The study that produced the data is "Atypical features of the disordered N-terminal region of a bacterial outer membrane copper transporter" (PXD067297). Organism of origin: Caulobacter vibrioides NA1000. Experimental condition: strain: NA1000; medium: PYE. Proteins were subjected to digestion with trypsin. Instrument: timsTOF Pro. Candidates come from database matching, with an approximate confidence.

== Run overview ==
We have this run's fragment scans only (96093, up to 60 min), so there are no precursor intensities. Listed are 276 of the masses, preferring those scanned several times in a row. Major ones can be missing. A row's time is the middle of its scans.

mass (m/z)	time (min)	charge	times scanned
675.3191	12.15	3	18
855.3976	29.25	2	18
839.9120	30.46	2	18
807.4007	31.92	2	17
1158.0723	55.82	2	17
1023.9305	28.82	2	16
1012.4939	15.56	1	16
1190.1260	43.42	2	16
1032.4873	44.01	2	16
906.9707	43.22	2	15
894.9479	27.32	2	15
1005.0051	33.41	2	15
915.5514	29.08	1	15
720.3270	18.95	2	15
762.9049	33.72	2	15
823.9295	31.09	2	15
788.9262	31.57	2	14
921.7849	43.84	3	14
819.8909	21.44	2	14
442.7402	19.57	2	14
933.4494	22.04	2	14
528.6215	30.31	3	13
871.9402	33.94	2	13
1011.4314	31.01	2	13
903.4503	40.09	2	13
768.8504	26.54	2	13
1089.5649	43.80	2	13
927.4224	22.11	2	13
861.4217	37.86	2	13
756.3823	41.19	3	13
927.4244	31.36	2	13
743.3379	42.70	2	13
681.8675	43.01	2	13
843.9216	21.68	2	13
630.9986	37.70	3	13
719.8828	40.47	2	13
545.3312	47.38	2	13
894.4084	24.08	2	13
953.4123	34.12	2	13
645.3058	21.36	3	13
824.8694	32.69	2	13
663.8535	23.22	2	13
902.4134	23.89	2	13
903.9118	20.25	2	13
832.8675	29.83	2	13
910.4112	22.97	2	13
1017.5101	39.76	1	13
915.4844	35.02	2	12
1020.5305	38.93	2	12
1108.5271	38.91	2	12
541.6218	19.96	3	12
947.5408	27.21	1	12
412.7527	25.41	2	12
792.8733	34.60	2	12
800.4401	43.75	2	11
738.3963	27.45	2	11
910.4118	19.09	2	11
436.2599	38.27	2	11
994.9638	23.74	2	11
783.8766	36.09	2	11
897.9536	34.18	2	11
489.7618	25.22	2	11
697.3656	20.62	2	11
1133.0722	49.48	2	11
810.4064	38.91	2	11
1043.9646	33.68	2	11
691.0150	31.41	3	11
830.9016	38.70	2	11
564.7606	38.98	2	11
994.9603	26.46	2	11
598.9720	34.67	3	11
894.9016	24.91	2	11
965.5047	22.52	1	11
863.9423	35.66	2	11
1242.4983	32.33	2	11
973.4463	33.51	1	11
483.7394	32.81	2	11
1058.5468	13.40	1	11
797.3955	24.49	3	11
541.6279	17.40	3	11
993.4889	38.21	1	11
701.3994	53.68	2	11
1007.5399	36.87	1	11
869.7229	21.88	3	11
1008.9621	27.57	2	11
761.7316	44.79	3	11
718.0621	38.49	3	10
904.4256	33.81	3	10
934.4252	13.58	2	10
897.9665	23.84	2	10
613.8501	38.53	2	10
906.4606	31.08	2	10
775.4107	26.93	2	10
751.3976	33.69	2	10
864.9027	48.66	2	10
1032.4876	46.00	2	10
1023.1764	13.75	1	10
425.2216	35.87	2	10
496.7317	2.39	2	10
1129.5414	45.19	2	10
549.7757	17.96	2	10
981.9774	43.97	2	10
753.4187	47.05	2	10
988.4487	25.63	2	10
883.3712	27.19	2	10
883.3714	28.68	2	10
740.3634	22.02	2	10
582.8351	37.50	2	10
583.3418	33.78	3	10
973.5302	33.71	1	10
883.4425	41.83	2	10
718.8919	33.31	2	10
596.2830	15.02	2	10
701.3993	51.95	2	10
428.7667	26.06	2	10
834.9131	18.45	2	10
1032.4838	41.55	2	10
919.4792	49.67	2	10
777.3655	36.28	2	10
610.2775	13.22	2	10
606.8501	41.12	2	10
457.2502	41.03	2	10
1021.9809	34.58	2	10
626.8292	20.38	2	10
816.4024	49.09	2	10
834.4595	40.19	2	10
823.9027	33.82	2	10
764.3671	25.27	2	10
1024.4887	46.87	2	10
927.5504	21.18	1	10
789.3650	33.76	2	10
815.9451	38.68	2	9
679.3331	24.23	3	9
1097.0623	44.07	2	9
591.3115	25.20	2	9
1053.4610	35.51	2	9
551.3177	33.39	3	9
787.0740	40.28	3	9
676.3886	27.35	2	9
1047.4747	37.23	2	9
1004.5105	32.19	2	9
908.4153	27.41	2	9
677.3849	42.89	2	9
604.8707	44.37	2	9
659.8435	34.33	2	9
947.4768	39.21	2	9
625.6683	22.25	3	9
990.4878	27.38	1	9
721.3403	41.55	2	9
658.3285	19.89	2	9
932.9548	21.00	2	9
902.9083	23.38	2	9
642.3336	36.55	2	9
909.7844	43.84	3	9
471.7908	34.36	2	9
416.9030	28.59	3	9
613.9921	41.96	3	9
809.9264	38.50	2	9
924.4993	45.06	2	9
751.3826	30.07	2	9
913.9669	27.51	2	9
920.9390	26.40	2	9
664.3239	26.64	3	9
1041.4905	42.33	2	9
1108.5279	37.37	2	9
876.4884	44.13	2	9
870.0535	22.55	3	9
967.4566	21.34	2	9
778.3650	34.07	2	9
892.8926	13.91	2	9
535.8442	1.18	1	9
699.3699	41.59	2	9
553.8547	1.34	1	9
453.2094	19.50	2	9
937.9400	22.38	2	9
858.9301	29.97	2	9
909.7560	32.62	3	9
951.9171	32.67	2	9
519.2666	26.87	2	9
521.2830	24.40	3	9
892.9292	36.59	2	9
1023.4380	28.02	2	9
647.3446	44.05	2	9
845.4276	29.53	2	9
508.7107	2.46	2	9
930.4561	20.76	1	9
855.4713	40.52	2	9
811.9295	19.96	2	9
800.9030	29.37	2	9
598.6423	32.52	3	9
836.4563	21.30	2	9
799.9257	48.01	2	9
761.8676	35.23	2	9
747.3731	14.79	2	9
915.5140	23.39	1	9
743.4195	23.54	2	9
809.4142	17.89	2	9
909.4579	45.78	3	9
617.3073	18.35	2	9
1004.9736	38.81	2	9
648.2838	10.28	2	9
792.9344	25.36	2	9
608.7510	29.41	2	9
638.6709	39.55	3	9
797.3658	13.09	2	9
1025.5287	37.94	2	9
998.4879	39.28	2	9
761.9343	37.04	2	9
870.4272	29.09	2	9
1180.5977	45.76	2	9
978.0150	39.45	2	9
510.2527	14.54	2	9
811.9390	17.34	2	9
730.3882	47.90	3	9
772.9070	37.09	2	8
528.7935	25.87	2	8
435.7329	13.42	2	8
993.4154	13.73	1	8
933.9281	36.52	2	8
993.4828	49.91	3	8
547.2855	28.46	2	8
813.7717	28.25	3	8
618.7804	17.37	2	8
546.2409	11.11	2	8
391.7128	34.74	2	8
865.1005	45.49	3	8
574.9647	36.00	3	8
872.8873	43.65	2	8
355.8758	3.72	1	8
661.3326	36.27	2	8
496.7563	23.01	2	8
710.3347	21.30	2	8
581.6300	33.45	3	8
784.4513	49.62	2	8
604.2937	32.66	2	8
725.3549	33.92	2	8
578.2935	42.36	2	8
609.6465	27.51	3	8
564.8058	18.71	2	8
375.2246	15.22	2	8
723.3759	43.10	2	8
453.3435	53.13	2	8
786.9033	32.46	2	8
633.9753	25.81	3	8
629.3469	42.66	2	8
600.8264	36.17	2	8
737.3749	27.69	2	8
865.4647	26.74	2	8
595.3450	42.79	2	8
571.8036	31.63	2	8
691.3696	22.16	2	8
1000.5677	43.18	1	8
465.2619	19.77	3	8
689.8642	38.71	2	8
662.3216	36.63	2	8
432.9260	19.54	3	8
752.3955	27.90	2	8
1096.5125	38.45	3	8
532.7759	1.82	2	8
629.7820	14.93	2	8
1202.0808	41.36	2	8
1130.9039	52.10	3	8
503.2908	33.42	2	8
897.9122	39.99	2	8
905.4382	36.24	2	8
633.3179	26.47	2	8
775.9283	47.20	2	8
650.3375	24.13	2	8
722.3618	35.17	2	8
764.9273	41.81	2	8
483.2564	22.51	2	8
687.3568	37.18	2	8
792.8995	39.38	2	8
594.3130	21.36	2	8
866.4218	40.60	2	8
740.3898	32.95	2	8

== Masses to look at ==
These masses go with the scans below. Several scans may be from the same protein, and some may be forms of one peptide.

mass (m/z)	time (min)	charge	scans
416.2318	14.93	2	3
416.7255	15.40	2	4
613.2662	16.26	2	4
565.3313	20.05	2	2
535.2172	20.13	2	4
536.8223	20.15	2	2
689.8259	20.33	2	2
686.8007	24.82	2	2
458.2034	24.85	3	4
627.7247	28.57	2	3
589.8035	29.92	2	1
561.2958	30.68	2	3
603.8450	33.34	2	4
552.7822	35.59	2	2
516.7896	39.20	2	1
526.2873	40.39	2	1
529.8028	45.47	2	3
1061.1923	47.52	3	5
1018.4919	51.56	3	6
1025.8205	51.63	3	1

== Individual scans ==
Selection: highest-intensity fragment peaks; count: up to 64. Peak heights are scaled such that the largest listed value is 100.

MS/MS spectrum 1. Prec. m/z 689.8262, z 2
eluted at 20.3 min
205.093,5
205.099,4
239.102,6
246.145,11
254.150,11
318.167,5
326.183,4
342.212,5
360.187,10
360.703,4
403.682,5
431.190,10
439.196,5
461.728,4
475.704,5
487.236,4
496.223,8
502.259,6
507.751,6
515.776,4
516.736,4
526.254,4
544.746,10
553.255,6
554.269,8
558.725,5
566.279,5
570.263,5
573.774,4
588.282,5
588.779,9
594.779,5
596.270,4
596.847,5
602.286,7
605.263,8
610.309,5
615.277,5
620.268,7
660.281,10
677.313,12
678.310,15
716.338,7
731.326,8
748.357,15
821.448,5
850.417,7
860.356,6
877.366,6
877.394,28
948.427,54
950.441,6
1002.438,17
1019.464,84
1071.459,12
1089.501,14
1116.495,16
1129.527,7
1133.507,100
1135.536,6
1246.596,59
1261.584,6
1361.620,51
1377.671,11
Match: TMMK(+57.02)QAEAANLN, fair
Protein: SapC surface layer protein (CCNA_00215, A0A0H3C4Q7), if the peptide is right
Ion assignments:
205.093,5 "?"
205.099,4 "a2+"
239.102,6 "?"
246.145,11 "y2+"
254.150,11 "?"
318.167,5 "?"
326.183,4 "?"
342.212,5 "?"
360.187,10 "y3+"
360.703,4 "?"
403.682,5 "?"
431.190,10 "?"
439.196,5 "b7++"
461.728,4 "?"
475.704,5 "?"
487.236,4 "?"
496.223,8 "?"
502.259,6 "y5+"
507.751,6 "?"
515.776,4 "?"
516.736,4 "?"
526.254,4 "?"
544.746,10 "?"
553.255,6 "?"
554.269,8 "?"
558.725,5 "?"
566.279,5 "?"
570.263,5 "?"
573.774,4 "y10++"
588.282,5 "?"
588.779,9 "?"
594.779,5 "?"
596.270,4 "?"
596.847,5 "?"
602.286,7 "?"
605.263,8 "?"
610.309,5 "?"
615.277,5 "b11-NH3++"
620.268,7 "?"
660.281,10 "b5-NH3+"
677.313,12 "b5+"
678.310,15 "?"
716.338,7 "?"
731.326,8 "b6-NH3+"
748.357,15 "b6+"
821.448,5 "?"
850.417,7 "?"
860.356,6 "b7-NH3+"
877.366,6 "?"
877.394,28 "b7+"
948.427,54 "b8+"
950.441,6 "?"
1002.438,17 "b9-NH3+"
1019.464,84 "b9+"
1071.459,12 "?"
1089.501,14 "?"
1116.495,16 "b10-NH3+"
1129.527,7 "y10-NH3+"
1133.507,100 "b10+"
1135.536,6 "?"
1246.596,59 "b11+"
1261.584,6 "?"
1361.620,51 "?"
1377.671,11 "?"

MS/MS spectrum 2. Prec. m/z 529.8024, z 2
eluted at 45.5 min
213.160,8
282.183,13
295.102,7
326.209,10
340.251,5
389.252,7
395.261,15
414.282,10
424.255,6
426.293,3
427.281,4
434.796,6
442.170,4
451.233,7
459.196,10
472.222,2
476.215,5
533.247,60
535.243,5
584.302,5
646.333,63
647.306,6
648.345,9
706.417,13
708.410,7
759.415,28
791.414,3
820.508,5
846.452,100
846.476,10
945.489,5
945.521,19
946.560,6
Match: LVSLLGWDR, firm
Protein: SapC surface layer protein (CCNA_00215, A0A0H3C4Q7)
Ion assignments:
213.160,8 "b2+"
282.183,13 "b3-H2O+"
295.102,7 "?"
326.209,10 "?"
340.251,5 "?"
389.252,7 "?"
395.261,15 "b4-H2O+"
414.282,10 "?"
424.255,6 "?"
426.293,3 "?"
427.281,4 "?"
434.796,6 "?"
442.170,4 "?"
451.233,7 "?"
459.196,10 "y3-NH3+"
472.222,2 "int LGWD"
476.215,5 "?"
533.247,60 "y4+"
535.243,5 "?"
584.302,5 "?"
646.333,63 "y5+"
647.306,6 "?"
648.345,9 "?"
706.417,13 "?"
708.410,7 "?"
759.415,28 "y6+"
791.414,3 "?"
820.508,5 "?"
846.452,100 "y7+"
846.476,10 "?"
945.489,5 "?"
945.521,19 "y8+"
946.560,6 "?"

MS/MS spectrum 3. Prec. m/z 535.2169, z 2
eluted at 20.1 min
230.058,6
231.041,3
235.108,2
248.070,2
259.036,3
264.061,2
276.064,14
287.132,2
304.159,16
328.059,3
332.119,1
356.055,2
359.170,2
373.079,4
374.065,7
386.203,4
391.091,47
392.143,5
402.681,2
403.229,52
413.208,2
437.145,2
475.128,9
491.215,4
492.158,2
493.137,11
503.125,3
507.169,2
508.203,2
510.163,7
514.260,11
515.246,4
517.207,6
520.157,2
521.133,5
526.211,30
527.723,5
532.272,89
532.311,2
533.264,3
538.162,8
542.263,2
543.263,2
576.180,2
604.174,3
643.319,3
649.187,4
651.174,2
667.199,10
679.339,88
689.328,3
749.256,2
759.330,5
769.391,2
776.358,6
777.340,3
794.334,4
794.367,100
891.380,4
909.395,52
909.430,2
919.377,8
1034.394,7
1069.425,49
Match: C(+57.02)DDFEVER, firm
Protein: SapC surface layer protein (CCNA_00215, A0A0H3C4Q7)
Ion assignments:
230.058,6 "?"
231.041,3 "?"
235.108,2 "?"
248.070,2 "a2+"
259.036,3 "?"
264.061,2 "?"
276.064,14 "b2+"
287.132,2 "y2-NH3+"
304.159,16 "y2+"
328.059,3 "?"
332.119,1 "?"
356.055,2 "?"
359.170,2 "?"
373.079,4 "b3-H2O+"
374.065,7 "?"
386.203,4 "y3-NH3+"
391.091,47 "b3+"
392.143,5 "int DFE"
402.681,2 "?"
403.229,52 "y3+"
413.208,2 "?"
437.145,2 "?"
475.128,9 "?"
491.215,4 "int DFEV"
492.158,2 "?"
493.137,11 "?"
503.125,3 "?"
507.169,2 "int DDFE"
508.203,2 "?"
510.163,7 "a4+"
514.260,11 "y4-H2O+"
515.246,4 "y4-NH3+"
517.207,6 "?"
520.157,2 "?"
521.133,5 "?"
526.211,30 "p-H2O++"
527.723,5 "?"
532.272,89 "y4+"
532.311,2 "?"
533.264,3 "?"
538.162,8 "b4+"
542.263,2 "?"
543.263,2 "?"
576.180,2 "?"
604.174,3 "?"
643.319,3 "?"
649.187,4 "b5-H2O+"
651.174,2 "?"
667.199,10 "b5+"
679.339,88 "y5+"
689.328,3 "?"
749.256,2 "?"
759.330,5 "?"
769.391,2 "?"
776.358,6 "y6-H2O+"
777.340,3 "y6-NH3+"
794.334,4 "?"
794.367,100 "y6+"
891.380,4 "y7-H2O+"
909.395,52 "y7+"
909.430,2 "?"
919.377,8 "?"
1034.394,7 "?"
1069.425,49 "p+"

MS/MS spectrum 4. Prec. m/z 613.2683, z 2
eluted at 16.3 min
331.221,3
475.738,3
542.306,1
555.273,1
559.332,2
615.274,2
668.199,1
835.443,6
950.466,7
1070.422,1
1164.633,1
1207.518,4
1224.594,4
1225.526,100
Against scan 3, the neutral mass is about 156.10 Da heavier. Shifted by that mass: that scan's y3+ to 559.33 (y4+ here), y5+ to 835.44 (y6+ here), y6+ to 950.47 (y7+ here).
Match: C(+57.02)DDFEVERR, firm
Protein: SapC surface layer protein (CCNA_00215, A0A0H3C4Q7)
Ion assignments:
331.221,3 "y2+"
475.738,3 "y7++"
542.306,1 "y4-NH3+"
555.273,1 "?"
559.332,2 "y4+"
615.274,2 "?"
668.199,1 "?"
835.443,6 "y6+"
950.466,7 "y7+"
1070.422,1 "?"
1164.633,1 "?"
1207.518,4 "?"
1224.594,4 "?"
1225.526,100 "p+"

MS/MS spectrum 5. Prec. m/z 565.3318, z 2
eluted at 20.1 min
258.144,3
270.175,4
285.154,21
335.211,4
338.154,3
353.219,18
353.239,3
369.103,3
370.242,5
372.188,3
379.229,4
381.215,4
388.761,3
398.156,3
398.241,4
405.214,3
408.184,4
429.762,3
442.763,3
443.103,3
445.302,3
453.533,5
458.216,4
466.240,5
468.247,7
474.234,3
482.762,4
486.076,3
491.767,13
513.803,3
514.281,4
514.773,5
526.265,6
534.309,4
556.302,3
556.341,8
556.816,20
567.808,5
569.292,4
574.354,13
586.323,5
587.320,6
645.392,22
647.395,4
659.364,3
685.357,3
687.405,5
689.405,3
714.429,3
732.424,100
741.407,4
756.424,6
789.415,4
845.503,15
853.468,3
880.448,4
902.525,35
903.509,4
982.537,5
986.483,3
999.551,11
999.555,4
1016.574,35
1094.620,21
Match: LNGLSAEK(+57.02)LK, fair; or LNGLSAEKLK(+57.02), speculative
Positional isomers that this scan does not fully resolve.
Protein: SapC surface layer protein (CCNA_00215, A0A0H3C4Q7), if the peptide is right
Ion assignments under the best match:
258.144,3 "int GLS"
270.175,4 "?"
285.154,21 "b3+"
335.211,4 "?"
338.154,3 "?"
353.219,18 "?"
353.239,3 "?"
369.103,3 "?"
370.242,5 "a4+"
372.188,3 "int NGLS"
379.229,4 "?"
381.215,4 "b4-NH3+"
388.761,3 "?"
398.156,3 "?"
398.241,4 "b4+"
405.214,3 "?"
408.184,4 "?"
429.762,3 "?"
442.763,3 "y8-H2O++"
443.103,3 "?"
445.302,3 "?"
453.533,5 "?"
458.216,4 "?"
466.240,5 "?"
468.247,7 "b5-NH3+"
474.234,3 "?"
482.762,4 "?"
486.076,3 "?"
491.767,13 "?"
513.803,3 "?"
514.281,4 "?"
514.773,5 "?"
526.265,6 "?"
534.309,4 "?"
556.302,3 "b6+"
556.341,8 "y4-H2O+"
556.816,20 "p-NH3++"
567.808,5 "?"
569.292,4 "?"
574.354,13 "y4+"
586.323,5 "?"
587.320,6 "?"
645.392,22 "y5+"
647.395,4 "?"
659.364,3 "?"
685.357,3 "b7+"
687.405,5 "?"
689.405,3 "?"
714.429,3 "?"
732.424,100 "y6+"
741.407,4 "?"
756.424,6 "?"
789.415,4 "?"
845.503,15 "y7+"
853.468,3 "?"
880.448,4 "?"
902.525,35 "y8+"
903.509,4 "?"
982.537,5 "?"
986.483,3 "?"
999.551,11 "y9-NH3+"
999.555,4 "?"
1016.574,35 "y9+"
1094.620,21 "?"

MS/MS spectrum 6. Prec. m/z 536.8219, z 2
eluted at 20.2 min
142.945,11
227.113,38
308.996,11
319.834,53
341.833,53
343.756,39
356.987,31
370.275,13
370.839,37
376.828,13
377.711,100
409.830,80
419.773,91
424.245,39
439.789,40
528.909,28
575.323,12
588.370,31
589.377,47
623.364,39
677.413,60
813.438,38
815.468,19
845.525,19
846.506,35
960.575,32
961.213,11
Match: LNGLSAEKLK, good
Protein: SapC surface layer protein (CCNA_00215, A0A0H3C4Q7)
Ion assignments:
142.945,11 "?"
227.113,38 "?"
308.996,11 "?"
319.834,53 "?"
341.833,53 "?"
343.756,39 "?"
356.987,31 "?"
370.275,13 "?"
370.839,37 "?"
376.828,13 "?"
377.711,100 "?"
409.830,80 "?"
419.773,91 "?"
424.245,39 "?"
439.789,40 "?"
528.909,28 "?"
575.323,12 "?"
588.370,31 "y5+"
589.377,47 "?"
623.364,39 "?"
677.413,60 "?"
813.438,38 "b8+"
815.468,19 "?"
845.525,19 "y8+"
846.506,35 "?"
960.575,32 "?"
961.213,11 "?"

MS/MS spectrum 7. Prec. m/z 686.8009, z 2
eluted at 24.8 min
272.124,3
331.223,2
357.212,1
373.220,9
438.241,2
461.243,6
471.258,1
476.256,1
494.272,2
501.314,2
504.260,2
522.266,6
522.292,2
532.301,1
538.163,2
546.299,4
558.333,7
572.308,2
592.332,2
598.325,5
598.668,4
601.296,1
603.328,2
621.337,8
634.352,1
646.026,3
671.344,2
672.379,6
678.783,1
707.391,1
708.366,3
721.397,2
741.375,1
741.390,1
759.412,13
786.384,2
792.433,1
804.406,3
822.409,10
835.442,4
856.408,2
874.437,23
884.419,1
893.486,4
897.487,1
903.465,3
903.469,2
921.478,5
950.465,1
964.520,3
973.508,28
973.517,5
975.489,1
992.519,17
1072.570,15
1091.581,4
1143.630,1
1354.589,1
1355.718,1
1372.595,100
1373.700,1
Compared with scan 4, the neutral mass is about 147.07 Da heavier. The peaks in common include scan 4's y2+, y6+ and y7+.
Match: FC(+57.02)DDFEVERR, good
Protein: SapC surface layer protein (CCNA_00215, A0A0H3C4Q7)
Ion assignments:
272.124,3 "?"
331.223,2 "y2+"
357.212,1 "?"
373.220,9 "?"
438.241,2 "?"
461.243,6 "?"
471.258,1 "?"
476.256,1 "?"
494.272,2 "?"
501.314,2 "?"
504.260,2 "?"
522.266,6 "?"
522.292,2 "?"
532.301,1 "?"
538.163,2 "b4+"
546.299,4 "?"
558.333,7 "?"
572.308,2 "?"
592.332,2 "?"
598.325,5 "?"
598.668,4 "?"
601.296,1 "?"
603.328,2 "?"
621.337,8 "?"
634.352,1 "?"
646.026,3 "?"
671.344,2 "y5-NH3+"
672.379,6 "?"
678.783,1 "?"
707.391,1 "?"
708.366,3 "?"
721.397,2 "?"
741.375,1 "?"
741.390,1 "?"
759.412,13 "?"
786.384,2 "?"
792.433,1 "?"
804.406,3 "?"
822.409,10 "?"
835.442,4 "y6+"
856.408,2 "?"
874.437,23 "?"
884.419,1 "?"
893.486,4 "?"
897.487,1 "?"
903.465,3 "?"
903.469,2 "?"
921.478,5 "?"
950.465,1 "y7+"
964.520,3 "?"
973.508,28 "?"
973.517,5 "?"
975.489,1 "?"
992.519,17 "?"
1072.570,15 "?"
1091.581,4 "?"
1143.630,1 "?"
1354.589,1 "?"
1355.718,1 "?"
1372.595,100 "p+"
1373.700,1 "?"

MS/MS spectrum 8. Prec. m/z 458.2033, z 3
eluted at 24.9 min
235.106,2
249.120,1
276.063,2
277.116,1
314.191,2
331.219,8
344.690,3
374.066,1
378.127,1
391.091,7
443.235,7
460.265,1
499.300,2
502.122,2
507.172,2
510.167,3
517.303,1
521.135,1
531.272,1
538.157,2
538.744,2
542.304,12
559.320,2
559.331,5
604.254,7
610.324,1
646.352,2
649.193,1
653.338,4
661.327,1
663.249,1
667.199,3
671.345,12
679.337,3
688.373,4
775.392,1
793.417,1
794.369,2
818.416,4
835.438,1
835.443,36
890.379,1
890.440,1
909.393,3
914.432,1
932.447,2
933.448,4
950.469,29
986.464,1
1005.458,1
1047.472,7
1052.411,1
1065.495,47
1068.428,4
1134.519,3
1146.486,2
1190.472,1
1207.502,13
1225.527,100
The same neutral mass as scan 7, at another charge and at about the same time. The peaks in common include that scan's b4+, y2+, y6+ and y7+.
Match: FC(+57.02)DDFEVERR, firm
Protein: SapC surface layer protein (CCNA_00215, A0A0H3C4Q7)
Ion assignments:
235.106,2 "?"
249.120,1 "?"
276.063,2 "int C(+57.02)D"
277.116,1 "int FE"
314.191,2 "y2-NH3+"
331.219,8 "y2+"
344.690,3 "y5++"
374.066,1 "?"
378.127,1 "int DDF"
391.091,7 "int C(+57.02)DD"
443.235,7 "y3-NH3+"
460.265,1 "y3+"
499.300,2 "?"
502.122,2 "?"
507.172,2 "int DDFE"
510.167,3 "a4+"
517.303,1 "?"
521.135,1 "?"
531.272,1 "?"
538.157,2 "b4+"
538.744,2 "?"
542.304,12 "y4-NH3+"
559.320,2 "?"
559.331,5 "y4+"
604.254,7 "?"
610.324,1 "?"
646.352,2 "?"
649.193,1 "?"
653.338,4 "?"
661.327,1 "?"
663.249,1 "?"
667.199,3 "?"
671.345,12 "y5-NH3+"
679.337,3 "?"
688.373,4 "y5+"
775.392,1 "?"
793.417,1 "?"
794.369,2 "?"
818.416,4 "y6-NH3+"
835.438,1 "?"
835.443,36 "y6+"
890.379,1 "?"
890.440,1 "?"
909.393,3 "?"
914.432,1 "?"
932.447,2 "?"
933.448,4 "y7-NH3+"
950.469,29 "y7+"
986.464,1 "?"
1005.458,1 "?"
1047.472,7 "?"
1052.411,1 "?"
1065.495,47 "y8+"
1068.428,4 "?"
1134.519,3 "?"
1146.486,2 "?"
1190.472,1 "?"
1207.502,13 "?"
1225.527,100 "y9+"

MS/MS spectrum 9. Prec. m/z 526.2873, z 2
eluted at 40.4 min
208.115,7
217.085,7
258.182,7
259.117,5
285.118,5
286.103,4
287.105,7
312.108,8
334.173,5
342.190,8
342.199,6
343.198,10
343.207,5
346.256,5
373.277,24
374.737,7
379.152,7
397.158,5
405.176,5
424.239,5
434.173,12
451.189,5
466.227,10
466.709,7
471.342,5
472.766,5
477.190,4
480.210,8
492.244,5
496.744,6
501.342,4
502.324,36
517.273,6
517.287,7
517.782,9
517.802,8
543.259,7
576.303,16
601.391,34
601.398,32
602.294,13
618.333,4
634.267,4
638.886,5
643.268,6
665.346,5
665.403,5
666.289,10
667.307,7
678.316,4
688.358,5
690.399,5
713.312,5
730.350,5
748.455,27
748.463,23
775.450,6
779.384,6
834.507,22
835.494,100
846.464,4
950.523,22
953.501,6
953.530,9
Match: TDSFVQ(+0.98)ILK, firm
Protein: SapC surface layer protein (CCNA_00215, A0A0H3C4Q7)
Ion assignments:
208.115,7 "?"
217.085,7 "b2+"
258.182,7 "?"
259.117,5 "?"
285.118,5 "?"
286.103,4 "b3-H2O+"
287.105,7 "?"
312.108,8 "?"
334.173,5 "?"
342.190,8 "?"
342.199,6 "?"
343.198,10 "?"
343.207,5 "?"
346.256,5 "?"
373.277,24 "y3+"
374.737,7 "y6++"
379.152,7 "?"
397.158,5 "?"
405.176,5 "?"
424.239,5 "?"
434.173,12 "?"
451.189,5 "b4+"
466.227,10 "?"
466.709,7 "?"
471.342,5 "?"
472.766,5 "?"
477.190,4 "?"
480.210,8 "?"
492.244,5 "?"
496.744,6 "?"
501.342,4 "?"
502.324,36 "y4+"
517.273,6 "?"
517.287,7 "p-H2O++"
517.782,9 "p-NH3++"
517.802,8 "?"
543.259,7 "?"
576.303,16 "?"
601.391,34 "y5+"
601.398,32 "?"
602.294,13 "?"
618.333,4 "?"
634.267,4 "?"
638.886,5 "?"
643.268,6 "?"
665.346,5 "?"
665.403,5 "?"
666.289,10 "?"
667.307,7 "?"
678.316,4 "?"
688.358,5 "?"
690.399,5 "?"
713.312,5 "?"
730.350,5 "?"
748.455,27 "?"
748.463,23 "y6+"
775.450,6 "?"
779.384,6 "?"
834.507,22 "?"
835.494,100 "y7+"
846.464,4 "?"
950.523,22 "y8+"
953.501,6 "?"
953.530,9 "?"

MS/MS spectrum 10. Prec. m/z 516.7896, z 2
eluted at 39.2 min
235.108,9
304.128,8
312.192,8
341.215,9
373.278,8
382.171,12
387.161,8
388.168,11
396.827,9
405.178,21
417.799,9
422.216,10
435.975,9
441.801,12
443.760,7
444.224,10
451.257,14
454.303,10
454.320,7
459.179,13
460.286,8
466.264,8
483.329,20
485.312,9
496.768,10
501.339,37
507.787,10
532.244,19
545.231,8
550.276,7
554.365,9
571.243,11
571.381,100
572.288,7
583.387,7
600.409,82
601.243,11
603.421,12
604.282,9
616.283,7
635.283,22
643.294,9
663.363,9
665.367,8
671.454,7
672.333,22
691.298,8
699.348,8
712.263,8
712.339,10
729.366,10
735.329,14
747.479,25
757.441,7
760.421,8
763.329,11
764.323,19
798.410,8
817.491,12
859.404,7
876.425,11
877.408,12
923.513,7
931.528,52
Match: TD(-18.01)SFVQILK, tentative; or TDS(-18.01)FVQILK, tentative; or T(-18.01)DSFVQILK, speculative
Positional isomers that this scan does not fully resolve.
Protein: SapC surface layer protein (CCNA_00215, A0A0H3C4Q7)
Ion assignments under the best match:
235.108,9 "?"
304.128,8 "?"
312.192,8 "?"
341.215,9 "?"
373.278,8 "y3+"
382.171,12 "?"
387.161,8 "?"
388.168,11 "?"
396.827,9 "?"
405.178,21 "?"
417.799,9 "?"
422.216,10 "?"
435.975,9 "?"
441.801,12 "?"
443.760,7 "?"
444.224,10 "?"
451.257,14 "?"
454.303,10 "int VQIL"
454.320,7 "?"
459.179,13 "?"
460.286,8 "?"
466.264,8 "y8++"
483.329,20 "y4-H2O+"
485.312,9 "?"
496.768,10 "?"
501.339,37 "y4+"
507.787,10 "p-H2O++"
532.244,19 "b5+"
545.231,8 "?"
550.276,7 "?"
554.365,9 "?"
571.243,11 "?"
571.381,100 "?"
572.288,7 "?"
583.387,7 "y5-NH3+"
600.409,82 "y5+"
601.243,11 "?"
603.421,12 "?"
604.282,9 "?"
616.283,7 "?"
635.283,22 "?"
643.294,9 "?"
663.363,9 "?"
665.367,8 "?"
671.454,7 "?"
672.333,22 "?"
691.298,8 "?"
699.348,8 "?"
712.263,8 "?"
712.339,10 "?"
729.366,10 "?"
735.329,14 "?"
747.479,25 "y6+"
757.441,7 "?"
760.421,8 "?"
763.329,11 "?"
764.323,19 "?"
798.410,8 "?"
817.491,12 "y7-NH3+"
859.404,7 "?"
876.425,11 "?"
877.408,12 "?"
923.513,7 "?"
931.528,52 "y8+"

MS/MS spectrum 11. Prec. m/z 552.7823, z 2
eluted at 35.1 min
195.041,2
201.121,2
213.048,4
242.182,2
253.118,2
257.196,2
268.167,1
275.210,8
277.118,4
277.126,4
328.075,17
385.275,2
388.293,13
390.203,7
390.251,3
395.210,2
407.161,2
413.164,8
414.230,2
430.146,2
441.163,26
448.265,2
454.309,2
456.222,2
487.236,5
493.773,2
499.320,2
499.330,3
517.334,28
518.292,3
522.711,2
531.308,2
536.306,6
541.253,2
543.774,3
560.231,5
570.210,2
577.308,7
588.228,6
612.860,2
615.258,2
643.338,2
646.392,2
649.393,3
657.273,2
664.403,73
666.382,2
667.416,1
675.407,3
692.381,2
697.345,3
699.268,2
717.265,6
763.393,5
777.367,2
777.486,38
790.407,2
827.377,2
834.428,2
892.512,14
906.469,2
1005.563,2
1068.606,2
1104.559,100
Match: DN(-17.03)DLFELKK, fair
Protein: SapC surface layer protein (CCNA_00215, A0A0H3C4Q7), if the peptide is right
Ion assignments:
195.041,2 "b2-H2O+"
201.121,2 "?"
213.048,4 "b2+"
242.182,2 "?"
253.118,2 "?"
257.196,2 "y2-H2O+"
268.167,1 "?"
275.210,8 "y2+"
277.118,4 "int FE"
277.126,4 "?"
328.075,17 "b3+"
385.275,2 "?"
388.293,13 "y3+"
390.203,7 "int LFE"
390.251,3 "?"
395.210,2 "?"
407.161,2 "?"
413.164,8 "a4+"
414.230,2 "?"
430.146,2 "?"
441.163,26 "b4+"
448.265,2 "?"
454.309,2 "?"
456.222,2 "?"
487.236,5 "?"
493.773,2 "?"
499.320,2 "y4-H2O+"
499.330,3 "?"
517.334,28 "y4+"
518.292,3 "?"
522.711,2 "?"
531.308,2 "?"
536.306,6 "?"
541.253,2 "?"
543.774,3 "p-H2O++"
560.231,5 "a5+"
570.210,2 "b5-H2O+"
577.308,7 "?"
588.228,6 "b5+"
612.860,2 "?"
615.258,2 "?"
643.338,2 "?"
646.392,2 "y5-H2O+"
649.393,3 "?"
657.273,2 "?"
664.403,73 "y5+"
666.382,2 "?"
667.416,1 "?"
675.407,3 "?"
692.381,2 "?"
697.345,3 "?"
699.268,2 "b6-H2O+"
717.265,6 "b6+"
763.393,5 "?"
777.367,2 "?"
777.486,38 "y6+"
790.407,2 "?"
827.377,2 "?"
834.428,2 "?"
892.512,14 "y7+"
906.469,2 "?"
1005.563,2 "?"
1068.606,2 "?"
1104.559,100 "p+"

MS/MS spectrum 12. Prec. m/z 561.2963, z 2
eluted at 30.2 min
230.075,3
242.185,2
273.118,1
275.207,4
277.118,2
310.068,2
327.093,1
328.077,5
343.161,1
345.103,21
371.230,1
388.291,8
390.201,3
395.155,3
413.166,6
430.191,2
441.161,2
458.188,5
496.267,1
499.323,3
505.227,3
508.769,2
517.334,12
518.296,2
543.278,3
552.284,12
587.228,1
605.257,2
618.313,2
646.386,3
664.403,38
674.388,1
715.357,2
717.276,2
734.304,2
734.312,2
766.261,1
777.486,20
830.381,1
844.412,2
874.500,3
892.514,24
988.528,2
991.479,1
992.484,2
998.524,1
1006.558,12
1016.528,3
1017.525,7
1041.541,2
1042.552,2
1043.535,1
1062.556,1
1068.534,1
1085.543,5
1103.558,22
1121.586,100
Match: DNDLFELKK, firm
Protein: SapC surface layer protein (CCNA_00215, A0A0H3C4Q7)
Ion assignments:
230.075,3 "b2+"
242.185,2 "int LK"
273.118,1 "?"
275.207,4 "y2+"
277.118,2 "int FE"
310.068,2 "?"
327.093,1 "b3-H2O+"
328.077,5 "b3-NH3+"
343.161,1 "int NDL"
345.103,21 "b3+"
371.230,1 "int ELK"
388.291,8 "y3+"
390.201,3 "int LFE"
395.155,3 "?"
413.166,6 "?"
430.191,2 "a4+"
441.161,2 "b4-NH3+"
458.188,5 "b4+"
496.267,1 "?"
499.323,3 "y4-H2O+"
505.227,3 "int DLFE"
508.769,2 "?"
517.334,12 "y4+"
518.296,2 "int FELK"
543.278,3 "?"
552.284,12 "?"
587.228,1 "?"
605.257,2 "b5+"
618.313,2 "?"
646.386,3 "y5-H2O+"
664.403,38 "y5+"
674.388,1 "?"
715.357,2 "?"
717.276,2 "b6-NH3+"
734.304,2 "b6+"
734.312,2 "?"
766.261,1 "?"
777.486,20 "y6+"
830.381,1 "?"
844.412,2 "?"
874.500,3 "y7-H2O+"
892.514,24 "y7+"
988.528,2 "?"
991.479,1 "?"
992.484,2 "?"
998.524,1 "?"
1006.558,12 "y8+"
1016.528,3 "?"
1017.525,7 "?"
1041.541,2 "?"
1042.552,2 "?"
1043.535,1 "?"
1062.556,1 "?"
1068.534,1 "?"
1085.543,5 "?"
1103.558,22 "?"
1121.586,100 "p+"

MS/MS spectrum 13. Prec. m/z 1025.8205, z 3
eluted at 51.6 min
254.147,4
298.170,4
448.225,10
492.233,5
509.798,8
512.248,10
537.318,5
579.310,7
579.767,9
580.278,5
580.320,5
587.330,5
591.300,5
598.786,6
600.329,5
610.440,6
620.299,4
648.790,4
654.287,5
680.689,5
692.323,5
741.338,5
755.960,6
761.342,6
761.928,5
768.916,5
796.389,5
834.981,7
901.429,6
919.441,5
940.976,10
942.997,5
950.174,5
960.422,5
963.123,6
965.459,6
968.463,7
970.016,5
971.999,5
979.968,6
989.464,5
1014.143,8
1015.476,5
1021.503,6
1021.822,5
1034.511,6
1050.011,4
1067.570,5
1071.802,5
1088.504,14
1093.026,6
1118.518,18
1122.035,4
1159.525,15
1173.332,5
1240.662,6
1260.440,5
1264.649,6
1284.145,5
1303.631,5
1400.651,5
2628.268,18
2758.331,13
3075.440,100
Match: ATFQPTDEVGAPVGEPVTVAEYFGVSEEK + a sodium ion in place of a proton (+21.982 Da) (site open), tentative
Protein: SapC surface layer protein (CCNA_00215, A0A0H3C4Q7), if the peptide is right
Ion assignments:
254.147,4 "?"
298.170,4 "?"
448.225,10 "b4+"
492.233,5 "y4+"
509.798,8 "?"
512.248,10 "?"
537.318,5 "?"
579.310,7 "?"
579.767,9 "y10++"
580.278,5 "?"
580.320,5 "?"
587.330,5 "?"
591.300,5 "y5+"
598.786,6 "?"
600.329,5 "?"
610.440,6 "?"
620.299,4 "y11-H2O++"
648.790,4 "?"
654.287,5 "?"
680.689,5 "?"
692.323,5 "?"
741.338,5 "?"
755.960,6 "?"
761.342,6 "b7+"
761.928,5 "?"
768.916,5 "?"
796.389,5 "?"
834.981,7 "?"
901.429,6 "?"
919.441,5 "y26+++"
940.976,10 "?"
942.997,5 "?"
950.174,5 "?"
960.422,5 "?"
963.123,6 "?"
965.459,6 "?"
968.463,7 "y27+++"
970.016,5 "?"
971.999,5 "?"
979.968,6 "y18++"
989.464,5 "b9+"
1014.143,8 "?"
1015.476,5 "y19++"
1021.503,6 "?"
1021.822,5 "?"
1034.511,6 "?"
1050.011,4 "?"
1067.570,5 "?"
1071.802,5 "?"
1088.504,14 "?"
1093.026,6 "?"
1118.518,18 "?"
1122.035,4 "?"
1159.525,15 "?"
1173.332,5 "?"
1240.662,6 "?"
1260.440,5 "?"
1264.649,6 "?"
1284.145,5 "?"
1303.631,5 "?"
1400.651,5 "?"
2628.268,18 "y25+"
2758.331,13 "?"
3075.440,100 "p+"

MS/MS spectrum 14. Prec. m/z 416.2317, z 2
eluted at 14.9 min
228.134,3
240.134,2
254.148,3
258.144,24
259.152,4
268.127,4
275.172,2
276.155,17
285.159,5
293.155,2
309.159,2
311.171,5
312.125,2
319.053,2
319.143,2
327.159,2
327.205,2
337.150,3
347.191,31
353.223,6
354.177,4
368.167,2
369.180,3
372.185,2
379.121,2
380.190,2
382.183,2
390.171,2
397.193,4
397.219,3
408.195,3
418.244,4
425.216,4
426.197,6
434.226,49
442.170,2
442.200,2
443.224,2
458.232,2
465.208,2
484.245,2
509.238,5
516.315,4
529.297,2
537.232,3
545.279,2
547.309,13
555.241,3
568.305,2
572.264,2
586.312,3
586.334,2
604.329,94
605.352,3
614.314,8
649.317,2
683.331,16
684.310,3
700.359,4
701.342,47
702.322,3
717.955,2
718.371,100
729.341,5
Match: LNGLSAEK, firm
Protein: SapC surface layer protein (CCNA_00215, A0A0H3C4Q7)
Ion assignments:
228.134,3 "b2+"
240.134,2 "?"
254.148,3 "?"
258.144,24 "y2-H2O+"
259.152,4 "?"
268.127,4 "b3-NH3+"
275.172,2 "?"
276.155,17 "y2+"
285.159,5 "b3+"
293.155,2 "?"
309.159,2 "?"
311.171,5 "?"
312.125,2 "?"
319.053,2 "?"
319.143,2 "?"
327.159,2 "?"
327.205,2 "?"
337.150,3 "?"
347.191,31 "y3+"
353.223,6 "?"
354.177,4 "?"
368.167,2 "?"
369.180,3 "?"
372.185,2 "int NGLS"
379.121,2 "?"
380.190,2 "?"
382.183,2 "?"
390.171,2 "?"
397.193,4 "?"
397.219,3 "?"
408.195,3 "?"
418.244,4 "?"
425.216,4 "?"
426.197,6 "?"
434.226,49 "y4+"
442.170,2 "?"
442.200,2 "?"
443.224,2 "?"
458.232,2 "?"
465.208,2 "?"
484.245,2 "?"
509.238,5 "?"
516.315,4 "?"
529.297,2 "y5-H2O+"
537.232,3 "?"
545.279,2 "?"
547.309,13 "y5+"
555.241,3 "?"
568.305,2 "?"
572.264,2 "?"
586.312,3 "y6-H2O+"
586.334,2 "?"
604.329,94 "y6+"
605.352,3 "?"
614.314,8 "?"
649.317,2 "?"
683.331,16 "?"
684.310,3 "?"
700.359,4 "y7-H2O+"
701.342,47 "y7-NH3+"
702.322,3 "?"
717.955,2 "?"
718.371,100 "y7+"
729.341,5 "?"

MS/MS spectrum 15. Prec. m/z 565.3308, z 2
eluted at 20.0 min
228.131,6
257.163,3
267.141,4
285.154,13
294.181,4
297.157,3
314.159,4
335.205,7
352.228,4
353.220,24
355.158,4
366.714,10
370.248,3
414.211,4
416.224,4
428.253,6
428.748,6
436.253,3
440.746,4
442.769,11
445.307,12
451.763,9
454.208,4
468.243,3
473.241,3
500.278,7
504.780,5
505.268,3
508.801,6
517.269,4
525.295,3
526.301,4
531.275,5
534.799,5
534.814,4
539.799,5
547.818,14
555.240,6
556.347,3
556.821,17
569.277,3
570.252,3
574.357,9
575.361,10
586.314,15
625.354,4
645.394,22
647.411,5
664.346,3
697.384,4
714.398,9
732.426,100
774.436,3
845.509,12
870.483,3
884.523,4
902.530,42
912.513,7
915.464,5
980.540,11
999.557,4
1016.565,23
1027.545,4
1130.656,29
Against scan 14, the neutral mass is about 298.20 Da heavier. Shared peaks include that scan's b2+ and b3+. Moved by the same mass: scan 14's y2+ to 574.36 (y4+ here), y3+ to 645.39 (y5+ here), y4+ to 732.43 (y6+ here), y5+ to 845.51 (y7+ here), y6+ to 902.53 (y8+ here).
Match: LNGLSAEK(+57.02)LK, fair; or LNGLSAEKLK(+57.02), speculative
Positional isomers that this scan does not fully resolve.
Protein: SapC surface layer protein (CCNA_00215, A0A0H3C4Q7), if the peptide is right
Ion assignments under the best match:
228.131,6 "b2+"
257.163,3 "a3+"
267.141,4 "b3-H2O+"
285.154,13 "b3+"
294.181,4 "?"
297.157,3 "?"
314.159,4 "?"
335.205,7 "?"
352.228,4 "?"
353.220,24 "?"
355.158,4 "?"
366.714,10 "y6++"
370.248,3 "?"
414.211,4 "?"
416.224,4 "?"
428.253,6 "?"
428.748,6 "?"
436.253,3 "?"
440.746,4 "?"
442.769,11 "y8-H2O++"
445.307,12 "y3+"
451.763,9 "y8++"
454.208,4 "?"
468.243,3 "b5-NH3+"
473.241,3 "?"
500.278,7 "y9-NH3++"
504.780,5 "?"
505.268,3 "?"
508.801,6 "?"
517.269,4 "?"
525.295,3 "?"
526.301,4 "?"
531.275,5 "?"
534.799,5 "?"
534.814,4 "?"
539.799,5 "?"
547.818,14 "?"
555.240,6 "?"
556.347,3 "y4-H2O+"
556.821,17 "p-NH3++"
569.277,3 "?"
570.252,3 "?"
574.357,9 "y4+"
575.361,10 "?"
586.314,15 "?"
625.354,4 "?"
645.394,22 "y5+"
647.411,5 "?"
664.346,3 "?"
697.384,4 "?"
714.398,9 "?"
732.426,100 "y6+"
774.436,3 "?"
845.509,12 "y7+"
870.483,3 "b8+"
884.523,4 "y8-H2O+"
902.530,42 "y8+"
912.513,7 "?"
915.464,5 "?"
980.540,11 "?"
999.557,4 "y9-NH3+"
1016.565,23 "y9+"
1027.545,4 "?"
1130.656,29 "?"

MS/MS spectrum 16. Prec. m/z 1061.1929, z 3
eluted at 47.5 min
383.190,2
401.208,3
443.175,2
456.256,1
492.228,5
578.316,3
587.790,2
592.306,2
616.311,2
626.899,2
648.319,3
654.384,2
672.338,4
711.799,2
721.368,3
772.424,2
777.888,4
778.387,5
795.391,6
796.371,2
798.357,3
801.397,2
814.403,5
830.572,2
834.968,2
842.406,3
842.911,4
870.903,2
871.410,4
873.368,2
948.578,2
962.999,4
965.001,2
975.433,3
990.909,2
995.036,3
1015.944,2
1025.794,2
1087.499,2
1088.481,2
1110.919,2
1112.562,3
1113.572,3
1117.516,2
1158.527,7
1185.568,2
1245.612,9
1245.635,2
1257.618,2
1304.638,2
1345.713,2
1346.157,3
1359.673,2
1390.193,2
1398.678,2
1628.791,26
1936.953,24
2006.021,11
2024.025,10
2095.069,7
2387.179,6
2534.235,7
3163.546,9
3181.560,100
Match: KATFQPTDEVGAPVGEPVTVAEYFGVSEEK, good
Protein: SapC surface layer protein (CCNA_00215, A0A0H3C4Q7)
Ion assignments:
383.190,2 "int PVGE"
401.208,3 "?"
443.175,2 "int PTDE"
456.256,1 "?"
492.228,5 "y4+"
578.316,3 "?"
587.790,2 "b11++"
592.306,2 "?"
616.311,2 "?"
626.899,2 "?"
648.319,3 "y6+"
654.384,2 "?"
672.338,4 "?"
711.799,2 "?"
721.368,3 "b14++"
772.424,2 "?"
777.888,4 "y14++"
778.387,5 "y14++ M+1"
795.391,6 "y7+"
796.371,2 "?"
798.357,3 "?"
801.397,2 "?"
814.403,5 "b16++"
830.572,2 "?"
834.968,2 "?"
842.406,3 "y15++"
842.911,4 "y15++ M+1"
870.903,2 "?"
871.410,4 "?"
873.368,2 "?"
948.578,2 "?"
962.999,4 "b19++"
965.001,2 "?"
975.433,3 "?"
990.909,2 "?"
995.036,3 "?"
1015.944,2 "?"
1025.794,2 "?"
1087.499,2 "y9+"
1088.481,2 "?"
1110.919,2 "?"
1112.562,3 "b22++"
1113.572,3 "?"
1117.516,2 "?"
1158.527,7 "y10+"
1185.568,2 "b23-NH3++"
1245.612,9 "b12+"
1245.635,2 "?"
1257.618,2 "y11+"
1304.638,2 "?"
1345.713,2 "?"
1346.157,3 "?"
1359.673,2 "?"
1390.193,2 "?"
1398.678,2 "?"
1628.791,26 "?"
1936.953,24 "y18+"
2006.021,11 "b20-H2O+"
2024.025,10 "b20+"
2095.069,7 "b21+"
2387.179,6 "b23+"
2534.235,7 "b24+"
3163.546,9 "?"
3181.560,100 "p+"

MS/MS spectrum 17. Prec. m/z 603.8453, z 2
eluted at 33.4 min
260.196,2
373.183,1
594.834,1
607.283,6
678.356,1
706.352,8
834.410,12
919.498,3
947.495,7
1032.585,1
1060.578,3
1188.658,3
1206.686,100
Match: RTDSFVQILK, firm
Protein: SapC surface layer protein (CCNA_00215, A0A0H3C4Q7)
Ion assignments:
260.196,2 "y2+"
373.183,1 "b3+"
594.834,1 "p-H2O++"
607.283,6 "b5+"
678.356,1 "a6+"
706.352,8 "b6+"
834.410,12 "b7+"
919.498,3 "a8+"
947.495,7 "b8+"
1032.585,1 "a9+"
1060.578,3 "b9+"
1188.658,3 "?"
1206.686,100 "p+"

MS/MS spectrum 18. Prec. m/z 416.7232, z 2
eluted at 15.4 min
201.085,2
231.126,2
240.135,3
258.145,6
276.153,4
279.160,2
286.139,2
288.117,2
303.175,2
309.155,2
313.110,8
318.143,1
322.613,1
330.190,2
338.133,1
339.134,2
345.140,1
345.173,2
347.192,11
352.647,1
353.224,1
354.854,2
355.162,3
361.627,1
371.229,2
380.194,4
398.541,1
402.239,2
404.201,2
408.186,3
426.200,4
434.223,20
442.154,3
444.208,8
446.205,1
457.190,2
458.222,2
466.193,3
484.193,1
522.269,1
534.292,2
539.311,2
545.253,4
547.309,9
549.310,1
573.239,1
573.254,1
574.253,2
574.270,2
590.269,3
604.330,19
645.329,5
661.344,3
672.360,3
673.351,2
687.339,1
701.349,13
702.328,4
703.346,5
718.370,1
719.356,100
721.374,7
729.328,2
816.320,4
Relative to scan 14, this peptide measures about 0.98 Da heavier. Recurring here: scan 14's y2+, y3+, y4+, y5+ and y6+. Moved by the same mass: scan 14's b3+ to 286.14, y7+ to 719.36.
Match: LN(+0.98)GLSAEK, firm
Protein: SapC surface layer protein (CCNA_00215, A0A0H3C4Q7)
Ion assignments:
201.085,2 "int AE"
231.126,2 "?"
240.135,3 "?"
258.145,6 "a3+"
276.153,4 "y2+"
279.160,2 "?"
286.139,2 "b3+"
288.117,2 "int SAE"
303.175,2 "?"
309.155,2 "?"
313.110,8 "?"
318.143,1 "?"
322.613,1 "?"
330.190,2 "?"
338.133,1 "?"
339.134,2 "?"
345.140,1 "?"
345.173,2 "?"
347.192,11 "y3+"
352.647,1 "?"
353.224,1 "?"
354.854,2 "?"
355.162,3 "?"
361.627,1 "?"
371.229,2 "?"
380.194,4 "?"
398.541,1 "?"
402.239,2 "?"
404.201,2 "?"
408.186,3 "?"
426.200,4 "?"
434.223,20 "y4+"
442.154,3 "?"
444.208,8 "?"
446.205,1 "?"
457.190,2 "?"
458.222,2 "?"
466.193,3 "?"
484.193,1 "?"
522.269,1 "?"
534.292,2 "?"
539.311,2 "?"
545.253,4 "?"
547.309,9 "y5+"
549.310,1 "?"
573.239,1 "?"
573.254,1 "?"
574.253,2 "?"
574.270,2 "?"
590.269,3 "?"
604.330,19 "y6+"
645.329,5 "?"
661.344,3 "?"
672.360,3 "?"
673.351,2 "?"
687.339,1 "?"
701.349,13 "y7-H2O+"
702.328,4 "y7-NH3+"
703.346,5 "?"
718.370,1 "?"
719.356,100 "y7+"
721.374,7 "?"
729.328,2 "?"
816.320,4 "?"

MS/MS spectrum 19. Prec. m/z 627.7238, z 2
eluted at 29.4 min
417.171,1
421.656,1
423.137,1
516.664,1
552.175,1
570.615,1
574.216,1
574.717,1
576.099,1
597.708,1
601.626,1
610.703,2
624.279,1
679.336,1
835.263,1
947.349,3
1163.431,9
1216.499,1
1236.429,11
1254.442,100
Match: FC(+57.02)DDFEVER and a calcium ion in place of two protons (+37.947 Da), position not fixed by the fragments, tentative
Protein: SapC surface layer protein (CCNA_00215, A0A0H3C4Q7), if the peptide is right
Ion assignments:
417.171,1 "?"
421.656,1 "?"
423.137,1 "b3+"
516.664,1 "?"
552.175,1 "?"
570.615,1 "?"
574.216,1 "?"
574.717,1 "?"
576.099,1 "b4+"
597.708,1 "?"
601.626,1 "?"
610.703,2 "?"
624.279,1 "?"
679.336,1 "y5+"
835.263,1 "?"
947.349,3 "y7+"
1163.431,9 "?"
1216.499,1 "?"
1236.429,11 "?"
1254.442,100 "p+"

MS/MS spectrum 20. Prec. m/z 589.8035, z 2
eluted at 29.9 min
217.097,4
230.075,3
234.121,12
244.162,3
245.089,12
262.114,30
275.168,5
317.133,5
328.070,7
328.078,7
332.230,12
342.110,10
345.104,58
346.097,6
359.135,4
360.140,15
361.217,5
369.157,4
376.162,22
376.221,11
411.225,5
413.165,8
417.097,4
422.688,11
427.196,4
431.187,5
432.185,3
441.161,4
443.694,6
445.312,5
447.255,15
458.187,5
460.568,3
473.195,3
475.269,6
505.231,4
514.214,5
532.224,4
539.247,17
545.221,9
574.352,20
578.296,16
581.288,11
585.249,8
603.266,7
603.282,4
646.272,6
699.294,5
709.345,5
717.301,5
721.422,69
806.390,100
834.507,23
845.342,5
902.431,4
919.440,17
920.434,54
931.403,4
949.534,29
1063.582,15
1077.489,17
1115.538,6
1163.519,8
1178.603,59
Compared with scan 12, the neutral mass is about 57.01 Da heavier. The peaks in common include that scan's b2+, b3+ and b4+. Moved by the same mass: that scan's y2+ to 332.23, y3+ to 445.31, y4+ to 574.35, y5+ to 721.42, y6+ to 834.51.
Match: DNDLFELK(+57.02)K, fair
Protein: SapC surface layer protein (CCNA_00215, A0A0H3C4Q7), if the peptide is right
Ion assignments:
217.097,4 "?"
230.075,3 "b2+"
234.121,12 "?"
244.162,3 "?"
245.089,12 "?"
262.114,30 "?"
275.168,5 "?"
317.133,5 "?"
328.070,7 "?"
328.078,7 "b3-NH3+"
332.230,12 "y2+"
342.110,10 "?"
345.104,58 "b3+"
346.097,6 "?"
359.135,4 "?"
360.140,15 "?"
361.217,5 "y5++"
369.157,4 "?"
376.162,22 "?"
376.221,11 "?"
411.225,5 "?"
413.165,8 "?"
417.097,4 "?"
422.688,11 "?"
427.196,4 "?"
431.187,5 "?"
432.185,3 "?"
441.161,4 "b4-NH3+"
443.694,6 "?"
445.312,5 "y3+"
447.255,15 "?"
458.187,5 "b4+"
460.568,3 "?"
473.195,3 "?"
475.269,6 "y7++"
505.231,4 "int DLFE"
514.214,5 "?"
532.224,4 "?"
539.247,17 "?"
545.221,9 "?"
574.352,20 "y4+"
578.296,16 "?"
581.288,11 "p-NH3++"
585.249,8 "?"
603.266,7 "?"
603.282,4 "?"
646.272,6 "?"
699.294,5 "?"
709.345,5 "?"
717.301,5 "?"
721.422,69 "y5+"
806.390,100 "?"
834.507,23 "y6+"
845.342,5 "?"
902.431,4 "?"
919.440,17 "?"
920.434,54 "?"
931.403,4 "?"
949.534,29 "y7+"
1063.582,15 "y8+"
1077.489,17 "?"
1115.538,6 "?"
1163.519,8 "?"
1178.603,59 "p+"

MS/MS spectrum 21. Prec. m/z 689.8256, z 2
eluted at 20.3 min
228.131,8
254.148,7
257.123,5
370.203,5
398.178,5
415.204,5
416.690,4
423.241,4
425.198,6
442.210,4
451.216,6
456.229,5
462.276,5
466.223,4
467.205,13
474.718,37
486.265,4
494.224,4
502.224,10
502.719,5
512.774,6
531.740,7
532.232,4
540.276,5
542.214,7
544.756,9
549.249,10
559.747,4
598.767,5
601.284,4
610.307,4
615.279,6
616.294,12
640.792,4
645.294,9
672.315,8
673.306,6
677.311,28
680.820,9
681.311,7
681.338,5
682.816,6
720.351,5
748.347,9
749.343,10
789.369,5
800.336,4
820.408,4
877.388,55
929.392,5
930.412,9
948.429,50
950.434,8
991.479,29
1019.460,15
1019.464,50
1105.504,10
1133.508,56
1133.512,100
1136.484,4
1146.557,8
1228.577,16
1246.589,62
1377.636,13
Match: TMMK(+57.02)QAEAANLN, fair
Protein: SapC surface layer protein (CCNA_00215, A0A0H3C4Q7), if the peptide is right
Ion assignments:
228.131,8 "?"
254.148,7 "?"
257.123,5 "int AAN"
370.203,5 "?"
398.178,5 "?"
415.204,5 "?"
416.690,4 "?"
423.241,4 "?"
425.198,6 "?"
442.210,4 "?"
451.216,6 "?"
456.229,5 "?"
462.276,5 "?"
466.223,4 "?"
467.205,13 "?"
474.718,37 "b8++"
486.265,4 "?"
494.224,4 "?"
502.224,10 "?"
502.719,5 "?"
512.774,6 "?"
531.740,7 "?"
532.232,4 "?"
540.276,5 "?"
542.214,7 "?"
544.756,9 "?"
549.249,10 "b4+"
559.747,4 "?"
598.767,5 "?"
601.284,4 "?"
610.307,4 "?"
615.279,6 "?"
616.294,12 "?"
640.792,4 "?"
645.294,9 "?"
672.315,8 "?"
673.306,6 "?"
677.311,28 "b5+"
680.820,9 "p-H2O++"
681.311,7 "p-NH3++"
681.338,5 "?"
682.816,6 "?"
720.351,5 "a6+"
748.347,9 "b6+"
749.343,10 "?"
789.369,5 "?"
800.336,4 "?"
820.408,4 "?"
877.388,55 "b7+"
929.392,5 "?"
930.412,9 "b8-H2O+"
948.429,50 "b8+"
950.434,8 "?"
991.479,29 "?"
1019.460,15 "?"
1019.464,50 "b9+"
1105.504,10 "?"
1133.508,56 "b10+"
1133.512,100 "?"
1136.484,4 "?"
1146.557,8 "y10+"
1228.577,16 "b11-H2O+"
1246.589,62 "b11+"
1377.636,13 "?"

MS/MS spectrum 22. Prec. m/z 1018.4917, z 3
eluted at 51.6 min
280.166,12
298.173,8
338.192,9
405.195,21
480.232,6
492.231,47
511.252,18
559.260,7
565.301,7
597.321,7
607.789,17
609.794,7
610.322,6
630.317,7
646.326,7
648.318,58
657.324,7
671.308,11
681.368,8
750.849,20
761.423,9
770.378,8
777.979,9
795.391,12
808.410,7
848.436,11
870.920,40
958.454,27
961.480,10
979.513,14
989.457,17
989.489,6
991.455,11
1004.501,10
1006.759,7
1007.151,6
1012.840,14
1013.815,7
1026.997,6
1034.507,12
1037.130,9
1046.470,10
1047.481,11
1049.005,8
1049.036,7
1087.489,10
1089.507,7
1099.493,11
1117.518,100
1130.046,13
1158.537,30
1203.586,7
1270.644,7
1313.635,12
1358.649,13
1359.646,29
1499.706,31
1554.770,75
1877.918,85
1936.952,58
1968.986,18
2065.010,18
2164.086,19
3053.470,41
Relative to scan 16, the neutral mass is about 128.10 Da lighter. Recurring here: that scan's y4+, y6+, y7+, y9+, y10+ and y18+. Shifted by that mass: scan 16's b12+ to 1117.52 (b11+ here).
Match: ATFQPTDEVGAPVGEPVTVAEYFGVSEEK, firm
Protein: SapC surface layer protein (CCNA_00215, A0A0H3C4Q7)
Ion assignments:
280.166,12 "?"
298.173,8 "?"
338.192,9 "?"
405.195,21 "y3+"
480.232,6 "?"
492.231,47 "y4+"
511.252,18 "?"
559.260,7 "?"
565.301,7 "?"
597.321,7 "int PVTVAE"
607.789,17 "?"
609.794,7 "?"
610.322,6 "?"
630.317,7 "y6-H2O+"
646.326,7 "b6+"
648.318,58 "y6+"
657.324,7 "?"
671.308,11 "y12-NH3++"
681.368,8 "?"
750.849,20 "?"
761.423,9 "?"
770.378,8 "?"
777.979,9 "?"
795.391,12 "y7+"
808.410,7 "?"
848.436,11 "?"
870.920,40 "y16++"
958.454,27 "y8+"
961.480,10 "?"
979.513,14 "?"
989.457,17 "b9+"
989.489,6 "?"
991.455,11 "?"
1004.501,10 "y19++"
1006.759,7 "?"
1007.151,6 "?"
1012.840,14 "?"
1013.815,7 "?"
1026.997,6 "?"
1034.507,12 "?"
1037.130,9 "?"
1046.470,10 "b10+"
1047.481,11 "b10+ M+1"
1049.005,8 "?"
1049.036,7 "?"
1087.489,10 "y9+"
1089.507,7 "?"
1099.493,11 "b11-H2O+"
1117.518,100 "b11+"
1130.046,13 "?"
1158.537,30 "y10+"
1203.586,7 "?"
1270.644,7 "?"
1313.635,12 "b13+"
1358.649,13 "y12+"
1359.646,29 "?"
1499.706,31 "b15+"
1554.770,75 "y14+"
1877.918,85 "b19-H2O+"
1936.952,58 "y18+"
1968.986,18 "?"
2065.010,18 "y20+"
2164.086,19 "y21+"
3053.470,41 "p+"

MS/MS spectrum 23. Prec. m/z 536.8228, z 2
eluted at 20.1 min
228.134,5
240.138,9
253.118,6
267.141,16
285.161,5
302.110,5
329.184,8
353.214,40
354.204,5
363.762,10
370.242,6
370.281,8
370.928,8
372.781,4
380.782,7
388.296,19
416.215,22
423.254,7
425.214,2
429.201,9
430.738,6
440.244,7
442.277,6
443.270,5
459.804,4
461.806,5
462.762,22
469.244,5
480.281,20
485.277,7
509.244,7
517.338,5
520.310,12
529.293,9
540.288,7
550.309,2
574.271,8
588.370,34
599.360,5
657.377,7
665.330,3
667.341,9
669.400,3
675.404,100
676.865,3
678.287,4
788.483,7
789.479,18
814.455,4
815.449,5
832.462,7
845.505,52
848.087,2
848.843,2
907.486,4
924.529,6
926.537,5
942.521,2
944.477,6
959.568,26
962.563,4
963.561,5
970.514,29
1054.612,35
Against scan 14, the neutral mass is about 241.18 Da heavier. The peaks in common include that scan's b2+ and b3+. Shifted by that mass: scan 14's y2+ to 517.34 (y4+ here), y3+ to 588.37 (y5+ here), y4+ to 675.40 (y6+ here), y5+ to 788.48 (y7+ here), y6+ to 845.51 (y8+ here).
Match: LNGLSAEKLK, firm
Protein: SapC surface layer protein (CCNA_00215, A0A0H3C4Q7)
Ion assignments:
228.134,5 "b2+"
240.138,9 "?"
253.118,6 "?"
267.141,16 "b3-H2O+"
285.161,5 "b3+"
302.110,5 "?"
329.184,8 "int AEK"
353.214,40 "?"
354.204,5 "?"
363.762,10 "?"
370.242,6 "?"
370.281,8 "y3-H2O+"
370.928,8 "?"
372.781,4 "?"
380.782,7 "?"
388.296,19 "y3+"
416.215,22 "int SAEK"
423.254,7 "y8++"
425.214,2 "?"
429.201,9 "?"
430.738,6 "?"
440.244,7 "?"
442.277,6 "?"
443.270,5 "?"
459.804,4 "?"
461.806,5 "?"
462.762,22 "?"
469.244,5 "?"
480.281,20 "y9++"
485.277,7 "b5+"
509.244,7 "?"
517.338,5 "y4+"
520.310,12 "?"
529.293,9 "?"
540.288,7 "?"
550.309,2 "?"
574.271,8 "?"
588.370,34 "y5+"
599.360,5 "?"
657.377,7 "?"
665.330,3 "?"
667.341,9 "b7-H2O+"
669.400,3 "?"
675.404,100 "y6+"
676.865,3 "?"
678.287,4 "?"
788.483,7 "y7+"
789.479,18 "?"
814.455,4 "?"
815.449,5 "?"
832.462,7 "?"
845.505,52 "y8+"
848.087,2 "?"
848.843,2 "?"
907.486,4 "?"
924.529,6 "?"
926.537,5 "b9+"
942.521,2 "y9-NH3+"
944.477,6 "?"
959.568,26 "y9+"
962.563,4 "?"
963.561,5 "?"
970.514,29 "?"
1054.612,35 "?"

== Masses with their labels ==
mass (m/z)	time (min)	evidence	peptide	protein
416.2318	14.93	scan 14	LNGLSAEK	SapC surface layer protein (A0A0H3C4Q7)
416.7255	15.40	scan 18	LN(+0.98)GLSAEK	SapC surface layer protein (A0A0H3C4Q7)
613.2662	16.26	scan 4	C(+57.02)DDFEVERR	SapC surface layer protein (A0A0H3C4Q7)
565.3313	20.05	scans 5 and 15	LNGLSAEK(+57.02)LK (uncertain)	SapC surface layer protein (A0A0H3C4Q7), if the peptide is right
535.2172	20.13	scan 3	C(+57.02)DDFEVER	SapC surface layer protein (A0A0H3C4Q7)
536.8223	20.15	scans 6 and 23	LNGLSAEKLK	SapC surface layer protein (A0A0H3C4Q7)
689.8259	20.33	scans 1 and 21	TMMK(+57.02)QAEAANLN (uncertain)	SapC surface layer protein (A0A0H3C4Q7), if the peptide is right
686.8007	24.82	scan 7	FC(+57.02)DDFEVERR	SapC surface layer protein (A0A0H3C4Q7)
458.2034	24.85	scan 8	FC(+57.02)DDFEVERR	SapC surface layer protein (A0A0H3C4Q7)
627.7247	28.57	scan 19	FC(+57.02)DDFEVER with a calcium ion in place of two protons (+37.947 Da); the site is not settled (only a guess)	SapC surface layer protein (A0A0H3C4Q7), if the peptide is right
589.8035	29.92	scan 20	DNDLFELK(+57.02)K (uncertain)	SapC surface layer protein (A0A0H3C4Q7), if the peptide is right
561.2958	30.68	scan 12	DNDLFELKK	SapC surface layer protein (A0A0H3C4Q7)
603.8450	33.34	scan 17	RTDSFVQILK	SapC surface layer protein (A0A0H3C4Q7)
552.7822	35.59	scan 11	DN(-17.03)DLFELKK (uncertain)	SapC surface layer protein (A0A0H3C4Q7), if the peptide is right
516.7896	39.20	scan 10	TD(-18.01)SFVQILK (site uncertain)	SapC surface layer protein (A0A0H3C4Q7)
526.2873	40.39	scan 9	TDSFVQ(+0.98)ILK	SapC surface layer protein (A0A0H3C4Q7)
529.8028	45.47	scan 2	LVSLLGWDR	SapC surface layer protein (A0A0H3C4Q7)
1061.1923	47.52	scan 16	KATFQPTDEVGAPVGEPVTVAEYFGVSEEK	SapC surface layer protein (A0A0H3C4Q7)
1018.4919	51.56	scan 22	ATFQPTDEVGAPVGEPVTVAEYFGVSEEK	SapC surface layer protein (A0A0H3C4Q7)
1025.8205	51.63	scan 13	ATFQPTDEVGAPVGEPVTVAEYFGVSEEK with a sodium ion in place of a proton (+21.982 Da); the site is not settled (only a guess)	SapC surface layer protein (A0A0H3C4Q7), if the peptide is right

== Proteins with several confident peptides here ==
- Scans 2, 3, 4, 6, 7, 8, 9, 10, 12, 14, 16, 17, 18, 22 and 23: 11 peptides of SapC surface layer protein (CCNA_00215, A0A0H3C4Q7). These scans cover residues 156-223 and 238-246 of its 262 residues. Scans 1, 5, 11, 13, 15, 19, 20 and 21 may belong here too.